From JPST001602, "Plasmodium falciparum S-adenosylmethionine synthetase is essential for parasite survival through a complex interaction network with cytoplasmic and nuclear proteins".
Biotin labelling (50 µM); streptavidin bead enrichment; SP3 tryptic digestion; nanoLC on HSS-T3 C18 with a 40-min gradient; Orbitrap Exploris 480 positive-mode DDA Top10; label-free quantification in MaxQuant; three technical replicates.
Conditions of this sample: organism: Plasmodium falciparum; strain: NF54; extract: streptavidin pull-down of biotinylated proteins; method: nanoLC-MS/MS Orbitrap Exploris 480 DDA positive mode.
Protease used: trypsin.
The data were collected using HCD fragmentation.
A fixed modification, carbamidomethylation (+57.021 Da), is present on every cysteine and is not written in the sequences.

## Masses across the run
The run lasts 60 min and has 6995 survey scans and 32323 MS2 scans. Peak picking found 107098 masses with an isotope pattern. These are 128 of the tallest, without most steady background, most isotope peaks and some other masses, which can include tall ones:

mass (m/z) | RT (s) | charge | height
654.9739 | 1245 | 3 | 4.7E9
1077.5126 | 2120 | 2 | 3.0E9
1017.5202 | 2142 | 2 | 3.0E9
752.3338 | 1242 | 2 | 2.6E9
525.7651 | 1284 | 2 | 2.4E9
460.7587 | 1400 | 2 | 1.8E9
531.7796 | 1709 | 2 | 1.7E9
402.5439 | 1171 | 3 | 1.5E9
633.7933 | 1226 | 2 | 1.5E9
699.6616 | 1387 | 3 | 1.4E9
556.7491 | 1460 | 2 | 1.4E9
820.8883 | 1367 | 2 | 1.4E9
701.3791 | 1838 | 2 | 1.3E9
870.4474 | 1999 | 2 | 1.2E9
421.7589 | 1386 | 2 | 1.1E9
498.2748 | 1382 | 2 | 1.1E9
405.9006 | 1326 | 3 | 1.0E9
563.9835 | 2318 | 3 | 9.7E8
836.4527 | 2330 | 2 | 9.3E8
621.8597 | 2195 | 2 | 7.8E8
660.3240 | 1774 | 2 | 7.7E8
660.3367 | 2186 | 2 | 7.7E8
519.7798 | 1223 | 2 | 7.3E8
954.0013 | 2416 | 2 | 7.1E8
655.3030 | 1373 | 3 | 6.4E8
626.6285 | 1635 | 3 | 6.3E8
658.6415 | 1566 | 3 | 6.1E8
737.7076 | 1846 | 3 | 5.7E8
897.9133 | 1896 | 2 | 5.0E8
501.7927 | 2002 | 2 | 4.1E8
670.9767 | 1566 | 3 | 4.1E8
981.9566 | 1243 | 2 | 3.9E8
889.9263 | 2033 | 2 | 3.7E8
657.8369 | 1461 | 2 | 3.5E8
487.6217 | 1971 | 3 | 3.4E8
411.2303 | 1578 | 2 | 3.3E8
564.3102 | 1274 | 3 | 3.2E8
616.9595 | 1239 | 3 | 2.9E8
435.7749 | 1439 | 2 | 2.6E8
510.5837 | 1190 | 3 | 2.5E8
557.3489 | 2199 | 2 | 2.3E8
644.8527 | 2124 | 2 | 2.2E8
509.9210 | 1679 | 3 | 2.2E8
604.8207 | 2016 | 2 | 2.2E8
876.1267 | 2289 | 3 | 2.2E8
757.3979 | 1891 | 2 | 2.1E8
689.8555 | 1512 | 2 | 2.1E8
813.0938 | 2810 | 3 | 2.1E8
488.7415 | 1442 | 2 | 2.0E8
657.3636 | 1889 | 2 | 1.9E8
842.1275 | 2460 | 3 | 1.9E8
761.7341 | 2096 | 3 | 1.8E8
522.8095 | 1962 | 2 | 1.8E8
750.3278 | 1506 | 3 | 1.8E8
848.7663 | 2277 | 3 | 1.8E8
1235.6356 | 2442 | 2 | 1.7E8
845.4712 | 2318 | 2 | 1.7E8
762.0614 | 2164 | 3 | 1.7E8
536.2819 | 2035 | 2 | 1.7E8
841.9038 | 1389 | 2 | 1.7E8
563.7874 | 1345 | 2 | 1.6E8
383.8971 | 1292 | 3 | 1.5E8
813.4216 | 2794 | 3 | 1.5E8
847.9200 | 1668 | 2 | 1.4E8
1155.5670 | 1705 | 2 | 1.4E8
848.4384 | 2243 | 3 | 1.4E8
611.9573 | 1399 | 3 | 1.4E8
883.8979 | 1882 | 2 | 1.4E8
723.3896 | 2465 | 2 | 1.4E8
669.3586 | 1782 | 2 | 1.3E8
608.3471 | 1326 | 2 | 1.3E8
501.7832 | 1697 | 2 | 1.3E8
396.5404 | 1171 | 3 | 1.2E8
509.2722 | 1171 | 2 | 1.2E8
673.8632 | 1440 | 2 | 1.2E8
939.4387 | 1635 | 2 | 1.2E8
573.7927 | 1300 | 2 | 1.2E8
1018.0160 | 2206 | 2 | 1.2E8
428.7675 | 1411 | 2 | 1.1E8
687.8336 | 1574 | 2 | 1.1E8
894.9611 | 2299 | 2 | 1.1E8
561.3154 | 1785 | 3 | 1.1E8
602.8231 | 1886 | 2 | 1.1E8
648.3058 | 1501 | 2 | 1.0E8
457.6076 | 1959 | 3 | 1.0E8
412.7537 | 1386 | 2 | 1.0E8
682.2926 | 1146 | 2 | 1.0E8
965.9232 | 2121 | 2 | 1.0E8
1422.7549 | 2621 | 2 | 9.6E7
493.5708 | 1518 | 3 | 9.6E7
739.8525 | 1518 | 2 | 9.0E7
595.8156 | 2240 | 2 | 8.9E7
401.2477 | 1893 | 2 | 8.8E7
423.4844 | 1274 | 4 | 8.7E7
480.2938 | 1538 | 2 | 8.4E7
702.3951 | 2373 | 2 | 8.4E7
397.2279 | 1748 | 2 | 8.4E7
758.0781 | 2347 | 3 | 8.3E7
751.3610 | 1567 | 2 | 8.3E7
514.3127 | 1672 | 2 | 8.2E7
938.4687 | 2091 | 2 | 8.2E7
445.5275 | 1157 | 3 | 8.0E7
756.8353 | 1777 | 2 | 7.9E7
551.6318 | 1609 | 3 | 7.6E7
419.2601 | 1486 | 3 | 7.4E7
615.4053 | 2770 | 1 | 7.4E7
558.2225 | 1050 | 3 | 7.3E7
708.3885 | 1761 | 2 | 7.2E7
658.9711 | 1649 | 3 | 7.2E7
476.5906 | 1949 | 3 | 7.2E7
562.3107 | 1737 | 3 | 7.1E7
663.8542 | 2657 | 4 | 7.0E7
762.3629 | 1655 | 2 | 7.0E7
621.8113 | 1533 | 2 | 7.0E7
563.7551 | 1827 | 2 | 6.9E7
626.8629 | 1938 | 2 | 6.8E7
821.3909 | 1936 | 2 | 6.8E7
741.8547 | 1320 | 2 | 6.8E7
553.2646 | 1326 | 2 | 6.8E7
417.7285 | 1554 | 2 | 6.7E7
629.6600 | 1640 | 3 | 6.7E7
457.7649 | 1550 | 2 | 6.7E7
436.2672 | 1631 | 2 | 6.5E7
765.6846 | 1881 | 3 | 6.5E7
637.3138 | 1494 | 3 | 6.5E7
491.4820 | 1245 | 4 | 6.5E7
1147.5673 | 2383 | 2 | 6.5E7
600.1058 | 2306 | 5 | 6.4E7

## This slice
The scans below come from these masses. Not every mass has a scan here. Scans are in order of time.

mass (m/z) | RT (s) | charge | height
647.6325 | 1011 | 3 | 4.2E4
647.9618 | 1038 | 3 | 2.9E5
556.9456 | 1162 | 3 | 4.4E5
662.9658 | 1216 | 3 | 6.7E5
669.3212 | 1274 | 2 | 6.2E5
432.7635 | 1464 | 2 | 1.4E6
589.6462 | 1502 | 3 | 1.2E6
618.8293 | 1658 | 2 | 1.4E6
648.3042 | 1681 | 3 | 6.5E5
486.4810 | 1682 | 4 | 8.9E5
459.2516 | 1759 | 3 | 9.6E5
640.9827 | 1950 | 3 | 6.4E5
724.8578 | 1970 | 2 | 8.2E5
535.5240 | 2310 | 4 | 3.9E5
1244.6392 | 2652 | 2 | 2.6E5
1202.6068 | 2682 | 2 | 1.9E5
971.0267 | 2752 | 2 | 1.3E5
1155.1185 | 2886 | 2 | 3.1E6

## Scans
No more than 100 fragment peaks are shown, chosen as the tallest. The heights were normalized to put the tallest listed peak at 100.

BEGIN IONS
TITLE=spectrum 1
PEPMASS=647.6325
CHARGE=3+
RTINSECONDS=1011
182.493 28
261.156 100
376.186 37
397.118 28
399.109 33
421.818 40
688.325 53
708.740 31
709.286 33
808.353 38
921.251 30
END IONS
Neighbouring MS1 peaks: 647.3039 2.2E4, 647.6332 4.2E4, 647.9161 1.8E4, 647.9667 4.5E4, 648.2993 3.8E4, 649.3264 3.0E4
Call: KSDEDIKDTTVDSMN[+0.9840]NK
Estimated confidence: likely
Other contenders: KSDEDIKDTTVDSMNN[+0.9840]K - unlikely
The doubt is over which residue is modified.
Peak assignments under the best match:
- y(2), 261.156
- y(3), 376.186
- y(6), 709.286
- y(7), 808.353
- b(6), 688.325

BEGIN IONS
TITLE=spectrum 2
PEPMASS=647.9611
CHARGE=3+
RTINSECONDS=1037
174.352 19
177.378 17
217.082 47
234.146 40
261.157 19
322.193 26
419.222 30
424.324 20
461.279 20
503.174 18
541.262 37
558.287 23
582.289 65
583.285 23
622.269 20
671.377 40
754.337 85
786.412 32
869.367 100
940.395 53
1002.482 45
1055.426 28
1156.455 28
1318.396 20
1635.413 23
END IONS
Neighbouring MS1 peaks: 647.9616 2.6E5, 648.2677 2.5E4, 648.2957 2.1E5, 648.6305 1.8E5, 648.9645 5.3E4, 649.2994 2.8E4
Call: LKDSNIDTDADGDYNASK
Estimated confidence: confident
Peak assignments:
- y(2), 234.146
- y(4), 419.222
- y(5), 582.289
- y(7), 754.337
- y(8), 869.367
- y(9), 940.395
- y(10), 1055.426
- y(11), 1156.455
- b(5), 558.287
- b(6), 671.377
- b(7), 786.412
- b(9), 1002.482
- b(5)-NH3, 541.262
- internal DT, 217.082

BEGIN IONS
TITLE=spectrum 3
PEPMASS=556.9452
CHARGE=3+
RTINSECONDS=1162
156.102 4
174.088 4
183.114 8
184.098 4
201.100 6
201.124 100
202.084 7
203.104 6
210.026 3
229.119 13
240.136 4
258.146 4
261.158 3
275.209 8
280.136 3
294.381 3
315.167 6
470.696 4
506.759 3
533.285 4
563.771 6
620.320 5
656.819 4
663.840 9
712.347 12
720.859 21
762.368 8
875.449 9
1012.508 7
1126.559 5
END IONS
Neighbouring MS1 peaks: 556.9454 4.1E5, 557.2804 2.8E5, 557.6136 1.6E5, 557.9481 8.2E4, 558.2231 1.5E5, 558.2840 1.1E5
Call: DLNSLNHINDEEKK
Estimated confidence: confident
Peak assignments:
- y(2), 275.209
- y(4), 533.285
- y(6), 762.368
- y(7), 875.449
- y(8), 1012.508
- y(8)^2, 506.759
- y(9), 1126.559
- y(9)^2, 563.771
- y(10)^2, 620.320
- y(11)^2, 663.840
- y(12)^2, 720.859
- b(2), 229.119
- y(4)-H2O^2, 258.146
- y(12)-NH3^2, 712.347
- a(2), 201.124
- a(3), 315.167
- internal NS-CO, 174.088
- internal NS, 202.084

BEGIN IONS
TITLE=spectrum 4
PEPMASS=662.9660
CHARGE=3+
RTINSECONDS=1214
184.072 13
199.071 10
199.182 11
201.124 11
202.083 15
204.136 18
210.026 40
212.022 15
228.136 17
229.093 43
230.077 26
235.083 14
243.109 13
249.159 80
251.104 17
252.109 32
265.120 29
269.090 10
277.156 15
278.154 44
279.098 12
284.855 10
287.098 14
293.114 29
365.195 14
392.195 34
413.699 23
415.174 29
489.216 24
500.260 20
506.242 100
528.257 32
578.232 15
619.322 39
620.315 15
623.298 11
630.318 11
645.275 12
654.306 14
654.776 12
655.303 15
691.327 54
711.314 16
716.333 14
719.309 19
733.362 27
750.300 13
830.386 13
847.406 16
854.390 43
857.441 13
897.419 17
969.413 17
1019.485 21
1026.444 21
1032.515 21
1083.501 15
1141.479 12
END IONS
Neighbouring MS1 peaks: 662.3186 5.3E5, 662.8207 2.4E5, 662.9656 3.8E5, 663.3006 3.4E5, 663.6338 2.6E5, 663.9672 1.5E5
Call: YINHYYN[+0.9840]GNNNINNMK
Estimated confidence: probable
Peak assignments:
- y(2), 278.154
- y(3), 392.195
- y(4), 506.242
- y(5), 619.322
- y(6), 733.362
- y(7), 847.406
- b(2), 277.156
- b(4), 528.257
- b(5), 691.327
- b(6), 854.390
- b(7), 969.413
- b(8), 1026.444
- y(4)-NH3, 489.216
- y(6)-NH3, 716.333
- y(7)-NH3, 830.386
- a(2), 249.159
- a(4), 500.260
- internal IN, 228.136
- internal NN, 229.093
- internal YN[+0.9840]-CO, 251.104
- internal NH, 252.109
- internal YN[+0.9840], 279.098
- internal N[+0.9840]GN, 287.098
- internal INH, 365.195
- internal NHY, 415.174

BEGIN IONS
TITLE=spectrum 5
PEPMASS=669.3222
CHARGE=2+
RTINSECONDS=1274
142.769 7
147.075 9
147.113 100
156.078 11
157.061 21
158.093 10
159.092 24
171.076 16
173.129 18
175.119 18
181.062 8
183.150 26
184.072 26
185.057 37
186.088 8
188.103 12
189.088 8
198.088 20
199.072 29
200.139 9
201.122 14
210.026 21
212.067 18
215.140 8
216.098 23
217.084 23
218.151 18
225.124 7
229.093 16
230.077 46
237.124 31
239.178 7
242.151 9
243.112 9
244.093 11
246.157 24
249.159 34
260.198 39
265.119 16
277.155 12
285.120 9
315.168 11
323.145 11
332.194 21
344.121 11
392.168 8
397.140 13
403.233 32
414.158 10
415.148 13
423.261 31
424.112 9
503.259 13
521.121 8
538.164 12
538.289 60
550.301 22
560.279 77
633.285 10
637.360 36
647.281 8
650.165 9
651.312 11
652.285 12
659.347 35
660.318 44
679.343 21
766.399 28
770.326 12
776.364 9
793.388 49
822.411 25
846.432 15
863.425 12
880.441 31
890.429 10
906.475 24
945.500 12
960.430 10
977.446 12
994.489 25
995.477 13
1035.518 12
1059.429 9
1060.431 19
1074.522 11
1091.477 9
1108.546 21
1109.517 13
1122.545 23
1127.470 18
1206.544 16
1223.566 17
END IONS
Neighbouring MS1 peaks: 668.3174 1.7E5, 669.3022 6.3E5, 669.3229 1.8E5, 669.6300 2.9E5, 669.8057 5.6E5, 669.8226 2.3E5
Call: QSSEINEFANAK
Estimated confidence: confident
Peak assignments:
- y(1), 147.113
- y(2), 218.151
- y(3), 332.194
- y(4), 403.233
- y(5), 550.301
- y(6), 679.343
- y(7), 793.388
- y(8), 906.475
- y(9), 1035.518
- y(10), 1122.545
- b(2), 216.098
- y(2)-H2O, 200.139
- y(2)-NH3, 201.122
- y(3)-NH3, 315.168
- y(7)-NH3, 776.364
- b(2)-H2O, 198.088
- b(2)-NH3, 199.072
- b(3)-H2O, 285.120
- b(4)-NH3, 415.148
- b(7)-H2O, 770.326
- a(2), 188.103
- prec-H2O^2, 660.318

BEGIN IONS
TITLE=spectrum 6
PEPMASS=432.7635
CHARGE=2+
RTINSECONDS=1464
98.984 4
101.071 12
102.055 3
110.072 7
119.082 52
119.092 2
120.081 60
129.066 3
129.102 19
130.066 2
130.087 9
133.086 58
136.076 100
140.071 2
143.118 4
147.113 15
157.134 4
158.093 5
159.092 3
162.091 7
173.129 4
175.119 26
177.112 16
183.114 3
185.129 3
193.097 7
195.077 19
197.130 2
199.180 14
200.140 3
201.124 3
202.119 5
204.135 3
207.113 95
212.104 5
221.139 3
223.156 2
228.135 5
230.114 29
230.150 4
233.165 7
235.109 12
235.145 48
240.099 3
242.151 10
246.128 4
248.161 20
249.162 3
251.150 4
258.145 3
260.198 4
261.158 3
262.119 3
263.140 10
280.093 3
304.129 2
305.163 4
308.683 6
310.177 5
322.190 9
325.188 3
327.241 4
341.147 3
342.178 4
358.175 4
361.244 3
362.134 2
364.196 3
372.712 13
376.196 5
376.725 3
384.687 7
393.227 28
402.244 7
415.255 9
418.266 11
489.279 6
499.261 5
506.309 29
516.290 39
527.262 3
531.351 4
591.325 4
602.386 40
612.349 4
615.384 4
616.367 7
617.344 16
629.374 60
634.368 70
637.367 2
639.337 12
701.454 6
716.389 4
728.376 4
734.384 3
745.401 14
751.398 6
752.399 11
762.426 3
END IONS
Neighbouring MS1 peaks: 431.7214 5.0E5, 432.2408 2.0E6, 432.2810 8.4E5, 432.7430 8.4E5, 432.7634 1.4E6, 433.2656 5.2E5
Call: YVAIGITK
Estimated confidence: confident
Peak assignments:
- y(1), 147.113
- y(2), 248.161
- y(3), 361.244
- y(4), 418.266
- y(5), 531.351
- y(6), 602.386
- y(7), 701.454
- b(2), 263.140
- y(1)-H2O, 129.102
- y(1)-NH3, 130.087
- y(2)-H2O, 230.150
- y(4)-NH3^2, 201.124
- a(2), 235.145
- internal AIG, 242.151
- imm. Y, 136.076

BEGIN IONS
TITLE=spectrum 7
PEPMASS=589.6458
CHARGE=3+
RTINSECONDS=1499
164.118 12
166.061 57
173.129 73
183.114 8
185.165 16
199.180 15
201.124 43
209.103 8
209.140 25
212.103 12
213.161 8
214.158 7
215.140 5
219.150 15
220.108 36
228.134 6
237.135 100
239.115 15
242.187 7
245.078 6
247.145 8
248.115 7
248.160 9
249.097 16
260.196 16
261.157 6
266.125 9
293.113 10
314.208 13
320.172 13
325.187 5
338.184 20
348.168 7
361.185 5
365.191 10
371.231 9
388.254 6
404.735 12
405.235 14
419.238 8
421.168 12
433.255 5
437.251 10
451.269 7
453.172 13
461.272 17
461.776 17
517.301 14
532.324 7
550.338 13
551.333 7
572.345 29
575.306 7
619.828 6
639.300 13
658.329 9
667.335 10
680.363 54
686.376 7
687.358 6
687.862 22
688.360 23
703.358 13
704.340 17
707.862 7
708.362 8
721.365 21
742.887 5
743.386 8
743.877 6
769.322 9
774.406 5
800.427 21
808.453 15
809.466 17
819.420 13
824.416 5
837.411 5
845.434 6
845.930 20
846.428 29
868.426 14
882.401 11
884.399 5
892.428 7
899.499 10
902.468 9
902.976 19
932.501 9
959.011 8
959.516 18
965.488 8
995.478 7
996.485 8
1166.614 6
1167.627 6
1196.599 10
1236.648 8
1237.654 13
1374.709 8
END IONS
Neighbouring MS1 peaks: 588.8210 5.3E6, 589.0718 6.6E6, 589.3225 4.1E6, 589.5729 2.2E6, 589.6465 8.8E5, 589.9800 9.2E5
Call: QHVINEFVNNPNITK
Estimated confidence: probable
Peak assignments:
- y(2), 248.160
- y(5), 572.345
- y(6), 686.376
- y(7), 800.427
- y(8), 899.499
- b(2), 266.125
- b(3), 365.191
- b(6), 721.365
- b(6)^2, 361.185
- b(7), 868.426
- y(13)-NH3^2, 742.887
- b(2)-H2O, 248.115
- b(2)-NH3, 249.097
- b(3)-NH3, 348.168
- b(6)-H2O, 703.358
- b(6)-NH3, 704.340
- y(13)-NH3^2+i, 743.386
Probably co-isolated: VHTVLISTQHAEDIKYEQLK (4+), giving b(2) 237.135, y(2) 260.196, b(3) 338.184, y(3) 388.254, b(4) 437.251, y(4) 517.301, b(5) 550.338, y(5) 680.363, y(6) 808.453, y(10) 1236.648

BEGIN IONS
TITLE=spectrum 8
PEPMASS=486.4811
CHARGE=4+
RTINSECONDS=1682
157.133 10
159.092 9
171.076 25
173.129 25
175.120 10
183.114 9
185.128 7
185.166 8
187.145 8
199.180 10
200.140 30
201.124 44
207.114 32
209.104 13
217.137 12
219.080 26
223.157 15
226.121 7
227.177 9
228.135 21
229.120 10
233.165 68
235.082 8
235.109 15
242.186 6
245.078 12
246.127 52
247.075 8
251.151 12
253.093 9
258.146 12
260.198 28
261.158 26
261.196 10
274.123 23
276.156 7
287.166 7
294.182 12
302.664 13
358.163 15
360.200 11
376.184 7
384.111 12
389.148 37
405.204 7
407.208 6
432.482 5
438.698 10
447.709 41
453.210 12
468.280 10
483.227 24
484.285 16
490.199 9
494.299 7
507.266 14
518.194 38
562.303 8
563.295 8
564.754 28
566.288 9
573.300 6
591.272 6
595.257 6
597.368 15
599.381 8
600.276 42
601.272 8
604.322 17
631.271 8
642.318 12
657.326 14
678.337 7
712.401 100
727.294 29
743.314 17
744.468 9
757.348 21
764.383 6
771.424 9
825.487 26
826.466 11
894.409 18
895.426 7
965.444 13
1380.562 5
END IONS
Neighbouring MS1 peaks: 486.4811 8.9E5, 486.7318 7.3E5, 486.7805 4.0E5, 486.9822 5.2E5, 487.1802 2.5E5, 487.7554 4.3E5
Call: CIDELLAYAHDTQHEK
Estimated confidence: confident
Peak assignments:
- y(2), 276.156
- y(3)^2, 207.114
- y(5), 642.318
- y(6), 757.348
- y(7), 894.409
- y(7)^2, 447.709
- y(8), 965.444
- y(8)^2, 483.227
- y(9)^2, 564.754
- y(10)^2, 600.276
- b(2), 274.123
- b(3), 389.148
- b(4), 518.194
- b(5), 631.271
- y(2)-H2O, 258.146
- y(7)-H2O^2, 438.698
- y(10)-H2O^2, 591.272
- a(2), 246.127
- a(4), 490.199
- internal IDE, 358.163

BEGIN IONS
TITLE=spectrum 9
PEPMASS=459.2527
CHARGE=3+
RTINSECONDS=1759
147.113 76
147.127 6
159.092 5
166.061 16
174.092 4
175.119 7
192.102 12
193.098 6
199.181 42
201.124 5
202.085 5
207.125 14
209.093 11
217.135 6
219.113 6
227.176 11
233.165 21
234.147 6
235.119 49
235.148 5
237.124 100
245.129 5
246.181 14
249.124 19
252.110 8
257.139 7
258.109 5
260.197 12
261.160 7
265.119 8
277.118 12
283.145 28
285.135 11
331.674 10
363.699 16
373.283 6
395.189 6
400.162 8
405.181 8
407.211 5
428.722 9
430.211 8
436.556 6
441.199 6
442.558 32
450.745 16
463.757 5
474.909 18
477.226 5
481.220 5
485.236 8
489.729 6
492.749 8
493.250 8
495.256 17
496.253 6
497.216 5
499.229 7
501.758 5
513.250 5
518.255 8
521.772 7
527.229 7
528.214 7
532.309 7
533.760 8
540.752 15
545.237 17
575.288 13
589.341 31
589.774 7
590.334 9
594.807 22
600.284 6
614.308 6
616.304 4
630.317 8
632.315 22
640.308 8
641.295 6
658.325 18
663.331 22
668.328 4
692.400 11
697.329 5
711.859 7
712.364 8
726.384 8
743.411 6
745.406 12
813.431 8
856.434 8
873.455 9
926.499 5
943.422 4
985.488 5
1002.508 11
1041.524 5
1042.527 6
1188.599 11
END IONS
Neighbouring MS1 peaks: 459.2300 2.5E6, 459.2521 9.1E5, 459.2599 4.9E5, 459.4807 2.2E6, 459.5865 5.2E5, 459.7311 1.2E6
Call: ILFEQIHNFSK
Estimated confidence: confident
Peak assignments:
- y(1), 147.113
- y(2), 234.147
- y(4), 495.256
- y(5), 632.315
- y(6), 745.406
- y(7), 873.455
- y(8), 1002.508
- y(8)^2, 501.758
- y(9)^2, 575.288
- b(2), 227.176
- y(7)-NH3, 856.434
- y(7)-NH3^2, 428.722
- y(8)-NH3, 985.488
- y(8)-H2O^2, 492.749
- y(8)-NH3^2, 493.250
- b(5)-NH3, 614.308
- a(2), 199.181

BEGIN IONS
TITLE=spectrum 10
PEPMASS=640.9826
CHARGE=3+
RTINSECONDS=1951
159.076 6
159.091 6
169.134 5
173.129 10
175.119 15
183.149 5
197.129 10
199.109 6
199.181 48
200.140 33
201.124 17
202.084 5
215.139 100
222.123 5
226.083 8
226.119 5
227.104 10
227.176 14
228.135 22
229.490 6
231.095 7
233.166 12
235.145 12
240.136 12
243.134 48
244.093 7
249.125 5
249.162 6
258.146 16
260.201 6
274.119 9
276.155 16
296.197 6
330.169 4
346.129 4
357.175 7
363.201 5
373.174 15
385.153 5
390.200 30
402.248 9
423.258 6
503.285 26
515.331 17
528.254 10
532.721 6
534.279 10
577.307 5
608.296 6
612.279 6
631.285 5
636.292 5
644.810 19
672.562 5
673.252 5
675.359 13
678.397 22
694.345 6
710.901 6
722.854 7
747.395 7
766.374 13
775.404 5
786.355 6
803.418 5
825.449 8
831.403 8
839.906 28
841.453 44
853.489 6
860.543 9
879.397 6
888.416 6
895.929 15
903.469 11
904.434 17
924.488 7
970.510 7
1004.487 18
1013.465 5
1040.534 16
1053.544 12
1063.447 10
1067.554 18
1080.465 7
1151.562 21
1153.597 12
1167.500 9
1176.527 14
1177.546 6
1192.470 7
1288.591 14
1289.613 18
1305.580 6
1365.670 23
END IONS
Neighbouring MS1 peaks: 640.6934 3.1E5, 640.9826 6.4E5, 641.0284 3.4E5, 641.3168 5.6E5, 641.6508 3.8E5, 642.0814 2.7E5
Call: IEFSGVHFCNNILNEK
Estimated confidence: confident
Peak assignments:
- y(2), 276.155
- y(4), 503.285
- y(8), 1004.487
- y(9), 1151.562
- y(10)^2, 644.810
- y(11)^2, 694.345
- y(12)^2, 722.854
- y(14)^2, 839.906
- y(15)^2, 904.434
- b(2), 243.134
- b(3), 390.200
- b(11), 1305.580
- b(13)^2, 766.374
- y(2)-H2O, 258.146
- y(3)-NH3, 373.174
- y(10)-NH3^2, 636.292
- y(14)-NH3^2, 831.403
- b(15)-NH3^2, 879.397
- a(2), 215.139
- internal LNE, 357.175

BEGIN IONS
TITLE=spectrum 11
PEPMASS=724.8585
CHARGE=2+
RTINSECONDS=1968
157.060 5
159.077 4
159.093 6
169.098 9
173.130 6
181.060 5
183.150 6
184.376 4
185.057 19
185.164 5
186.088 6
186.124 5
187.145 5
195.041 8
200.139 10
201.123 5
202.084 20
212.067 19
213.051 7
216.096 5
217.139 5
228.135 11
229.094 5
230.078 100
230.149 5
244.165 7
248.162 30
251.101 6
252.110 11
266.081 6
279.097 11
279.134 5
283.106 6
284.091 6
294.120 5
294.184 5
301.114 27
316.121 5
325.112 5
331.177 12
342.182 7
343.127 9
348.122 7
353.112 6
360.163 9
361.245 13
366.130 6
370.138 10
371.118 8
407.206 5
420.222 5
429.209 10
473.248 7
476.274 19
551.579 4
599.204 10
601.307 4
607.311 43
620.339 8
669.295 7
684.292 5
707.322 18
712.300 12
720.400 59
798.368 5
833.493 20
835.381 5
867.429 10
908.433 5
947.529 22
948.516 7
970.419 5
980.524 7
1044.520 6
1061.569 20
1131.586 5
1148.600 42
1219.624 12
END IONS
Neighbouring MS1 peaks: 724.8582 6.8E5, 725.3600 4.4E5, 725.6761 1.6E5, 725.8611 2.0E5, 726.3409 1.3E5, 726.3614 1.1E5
Call: DNASNNIIMDITK
Estimated confidence: confident
Peak assignments:
- y(2), 248.162
- y(3), 361.245
- y(4), 476.274
- y(5), 607.311
- y(6), 720.400
- y(7), 833.493
- y(8), 947.529
- y(9), 1061.569
- y(10), 1148.600
- y(11), 1219.624
- b(2), 230.078
- b(3), 301.114
- y(2)-H2O, 230.149
- y(10)-NH3, 1131.586
- y(11)-H2O^2, 601.307
- b(2)-H2O, 212.067
- b(2)-NH3, 213.051
- b(3)-H2O, 283.106
- b(3)-NH3, 284.091
- b(4)-H2O, 370.138
- b(4)-NH3, 371.118
- b(6)-NH3, 599.204
- b(7)-NH3, 712.300
- a(2), 202.084
- internal AS, 159.077
- internal NA, 186.088
- internal NI-CO, 200.139
- internal NI, 228.135
- internal NN, 229.094
- internal SNNI, 429.209
- internal IIMD, 473.248

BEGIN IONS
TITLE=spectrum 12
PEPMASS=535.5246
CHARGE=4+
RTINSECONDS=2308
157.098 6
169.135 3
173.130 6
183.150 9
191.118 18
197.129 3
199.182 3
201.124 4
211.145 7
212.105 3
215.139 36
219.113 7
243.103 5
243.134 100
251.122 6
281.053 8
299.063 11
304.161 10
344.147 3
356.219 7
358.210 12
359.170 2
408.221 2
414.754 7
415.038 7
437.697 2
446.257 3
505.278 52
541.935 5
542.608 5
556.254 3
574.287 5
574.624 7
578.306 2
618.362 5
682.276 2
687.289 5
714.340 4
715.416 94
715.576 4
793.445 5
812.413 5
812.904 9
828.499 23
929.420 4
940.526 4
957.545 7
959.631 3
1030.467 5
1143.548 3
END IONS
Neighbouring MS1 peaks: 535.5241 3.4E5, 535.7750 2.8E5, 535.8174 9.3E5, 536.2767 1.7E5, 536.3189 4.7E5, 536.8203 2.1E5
Call: AFLSPPVFHLTEIMHDER
Estimated confidence: probable
Peak assignments:
- y(2), 304.161
- y(4), 556.254
- y(5), 687.289
- y(5)^2, 344.147
- y(7), 929.420
- y(8), 1030.467
- y(9), 1143.548
- y(11)^2, 714.340
- y(13)^2, 812.413
- y(13)^3, 541.935
- y(14)^3, 574.287
- b(2), 219.113
- a(2), 191.118
- y(14)^3+i, 574.624
Probably co-isolated: IEIPLPFGGK (2+), giving b(2) 243.134, b(3) 356.219, y(5) 505.278, y(6) 618.362, y(7) 715.416, y(8) 828.499, y(9) 957.545

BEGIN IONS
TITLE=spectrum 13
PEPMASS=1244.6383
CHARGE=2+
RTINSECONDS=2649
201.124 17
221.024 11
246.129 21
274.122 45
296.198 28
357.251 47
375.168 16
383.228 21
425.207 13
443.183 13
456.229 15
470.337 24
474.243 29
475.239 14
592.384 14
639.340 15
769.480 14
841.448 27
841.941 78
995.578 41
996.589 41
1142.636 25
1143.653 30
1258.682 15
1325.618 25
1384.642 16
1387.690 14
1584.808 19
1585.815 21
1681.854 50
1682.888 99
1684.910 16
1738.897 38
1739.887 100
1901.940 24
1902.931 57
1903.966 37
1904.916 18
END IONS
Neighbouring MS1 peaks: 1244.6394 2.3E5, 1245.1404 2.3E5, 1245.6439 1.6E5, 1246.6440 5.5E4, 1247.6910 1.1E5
Call: VTLCIYGPPTEDFPEGLELPIK
Estimated confidence: confident
Peak assignments:
- y(3), 357.251
- y(4), 470.337
- y(7), 769.480
- y(9), 995.578
- y(10), 1142.636
- y(14), 1584.808
- y(15), 1681.854
- y(15)^2, 841.448
- y(16), 1738.897
- y(17), 1901.940
- b(2), 201.124
- b(4), 474.243
- b(3)-H2O, 296.198
- b(4)-H2O, 456.229
- internal TLC, 375.168
- internal PPTE, 425.207
- internal PEGLEL, 639.340
- y(9)+i, 996.589
- y(14)+i, 1585.815

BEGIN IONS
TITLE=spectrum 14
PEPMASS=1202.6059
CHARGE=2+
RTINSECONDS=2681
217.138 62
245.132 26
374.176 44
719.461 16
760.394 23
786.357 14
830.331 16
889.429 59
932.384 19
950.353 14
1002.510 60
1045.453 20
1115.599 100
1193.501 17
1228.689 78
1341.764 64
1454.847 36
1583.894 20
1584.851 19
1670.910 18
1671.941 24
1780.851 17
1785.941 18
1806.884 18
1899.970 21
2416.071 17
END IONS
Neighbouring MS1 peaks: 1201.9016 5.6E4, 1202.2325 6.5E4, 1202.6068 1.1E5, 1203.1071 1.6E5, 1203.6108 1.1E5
Call: MLEMDNSELLILLENEEQLK
Estimated confidence: confident
Peak assignments:
- y(6), 760.394
- y(7), 889.429
- y(8), 1002.510
- y(9), 1115.599
- y(10), 1228.689
- y(11), 1341.764
- y(12), 1454.847
- y(13), 1583.894
- y(14), 1670.910
- y(16), 1899.970
- b(2), 245.132
- b(3), 374.176
- b(8), 950.353
- a(2), 217.138

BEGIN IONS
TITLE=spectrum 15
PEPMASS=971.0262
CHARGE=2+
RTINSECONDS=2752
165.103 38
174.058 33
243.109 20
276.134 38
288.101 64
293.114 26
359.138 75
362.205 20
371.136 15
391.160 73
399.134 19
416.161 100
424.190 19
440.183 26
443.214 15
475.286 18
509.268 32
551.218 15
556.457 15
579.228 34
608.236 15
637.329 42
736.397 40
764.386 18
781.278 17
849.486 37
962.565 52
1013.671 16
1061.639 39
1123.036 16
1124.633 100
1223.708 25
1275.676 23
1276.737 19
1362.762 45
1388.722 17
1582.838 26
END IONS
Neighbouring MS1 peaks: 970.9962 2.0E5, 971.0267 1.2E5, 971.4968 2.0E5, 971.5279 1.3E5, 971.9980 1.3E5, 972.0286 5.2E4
Call: FQDIDVVPYYLINLTK
Estimated confidence: probable
Peak assignments:
- y(4), 475.286
- y(9), 1124.633
- y(10), 1223.708
- b(2), 276.134
- b(3), 391.160
- internal DIDV, 443.214

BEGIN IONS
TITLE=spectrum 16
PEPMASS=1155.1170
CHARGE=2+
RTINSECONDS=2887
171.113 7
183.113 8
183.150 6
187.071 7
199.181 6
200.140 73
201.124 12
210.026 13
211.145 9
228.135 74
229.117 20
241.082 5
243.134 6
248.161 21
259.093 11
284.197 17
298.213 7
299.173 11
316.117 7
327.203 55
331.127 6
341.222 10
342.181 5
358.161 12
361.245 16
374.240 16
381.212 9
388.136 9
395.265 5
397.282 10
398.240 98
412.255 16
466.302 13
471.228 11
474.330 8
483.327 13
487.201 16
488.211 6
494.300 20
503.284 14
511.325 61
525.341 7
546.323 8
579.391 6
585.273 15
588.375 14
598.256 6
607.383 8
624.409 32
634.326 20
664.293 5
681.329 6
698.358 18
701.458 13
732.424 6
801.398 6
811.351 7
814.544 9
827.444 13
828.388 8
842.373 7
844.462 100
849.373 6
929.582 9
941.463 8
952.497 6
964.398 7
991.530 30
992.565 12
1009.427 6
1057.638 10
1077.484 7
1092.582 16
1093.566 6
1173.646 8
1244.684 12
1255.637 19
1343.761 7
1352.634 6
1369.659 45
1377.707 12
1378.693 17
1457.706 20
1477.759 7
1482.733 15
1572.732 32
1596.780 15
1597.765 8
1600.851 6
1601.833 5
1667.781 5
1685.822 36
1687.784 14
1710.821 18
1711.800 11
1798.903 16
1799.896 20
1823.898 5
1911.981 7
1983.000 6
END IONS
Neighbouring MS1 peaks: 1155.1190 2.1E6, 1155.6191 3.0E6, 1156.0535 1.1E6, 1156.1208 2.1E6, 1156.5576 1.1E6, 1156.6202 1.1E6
Call: NIVALIIDSDYTFPLMENIK
Estimated confidence: confident
Peak assignments:
- y(3), 374.240
- y(4), 503.284
- y(5), 634.326
- y(7), 844.462
- y(8), 991.530
- y(9), 1092.582
- y(10), 1255.637
- y(12), 1457.706
- y(13), 1572.732
- y(14), 1685.822
- y(15), 1798.903
- y(16), 1911.981
- b(2), 228.135
- b(3), 327.203
- b(4), 398.240
- b(5), 511.325
- b(6), 624.409
- b(4)-NH3, 381.212
- b(5)-NH3, 494.300
- b(6)-NH3, 607.383
- a(2), 200.140
- a(5), 483.327
- internal VA, 171.113
- internal PL-CO, 183.150
- internal ID-CO, 201.124
- internal PL, 211.145
- internal ID, 229.117
- internal IVA, 284.197
- internal ALI, 298.213
- internal IVAL, 397.282
- internal PLME, 471.228
- internal PLMEN, 585.273
- internal PLMENI, 698.358
- y(15)+i, 1799.896

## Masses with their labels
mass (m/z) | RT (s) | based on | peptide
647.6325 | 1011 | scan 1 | KSDEDIKDTTVDSMN[+0.9840]NK (site uncertain)
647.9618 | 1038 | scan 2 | LKDSNIDTDADGDYNASK
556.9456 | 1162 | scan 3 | DLNSLNHINDEEKK
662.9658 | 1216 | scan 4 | YINHYYN[+0.9840]GNNNINNMK
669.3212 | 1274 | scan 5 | QSSEINEFANAK
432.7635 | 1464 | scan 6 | YVAIGITK
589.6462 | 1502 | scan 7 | QHVINEFVNNPNITK
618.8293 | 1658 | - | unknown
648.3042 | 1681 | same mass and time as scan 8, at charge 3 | CIDELLAYAHDTQHEK
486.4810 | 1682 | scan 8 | CIDELLAYAHDTQHEK
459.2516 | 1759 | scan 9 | ILFEQIHNFSK
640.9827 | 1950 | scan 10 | IEFSGVHFCNNILNEK
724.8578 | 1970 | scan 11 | DNASNNIIMDITK
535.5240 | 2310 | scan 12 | AFLSPPVFHLTEIMHDER
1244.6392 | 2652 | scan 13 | VTLCIYGPPTEDFPEGLELPIK
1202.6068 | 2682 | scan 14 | MLEMDNSELLILLENEEQLK
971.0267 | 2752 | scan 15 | FQDIDVVPYYLINLTK
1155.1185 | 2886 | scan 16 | NIVALIIDSDYTFPLMENIK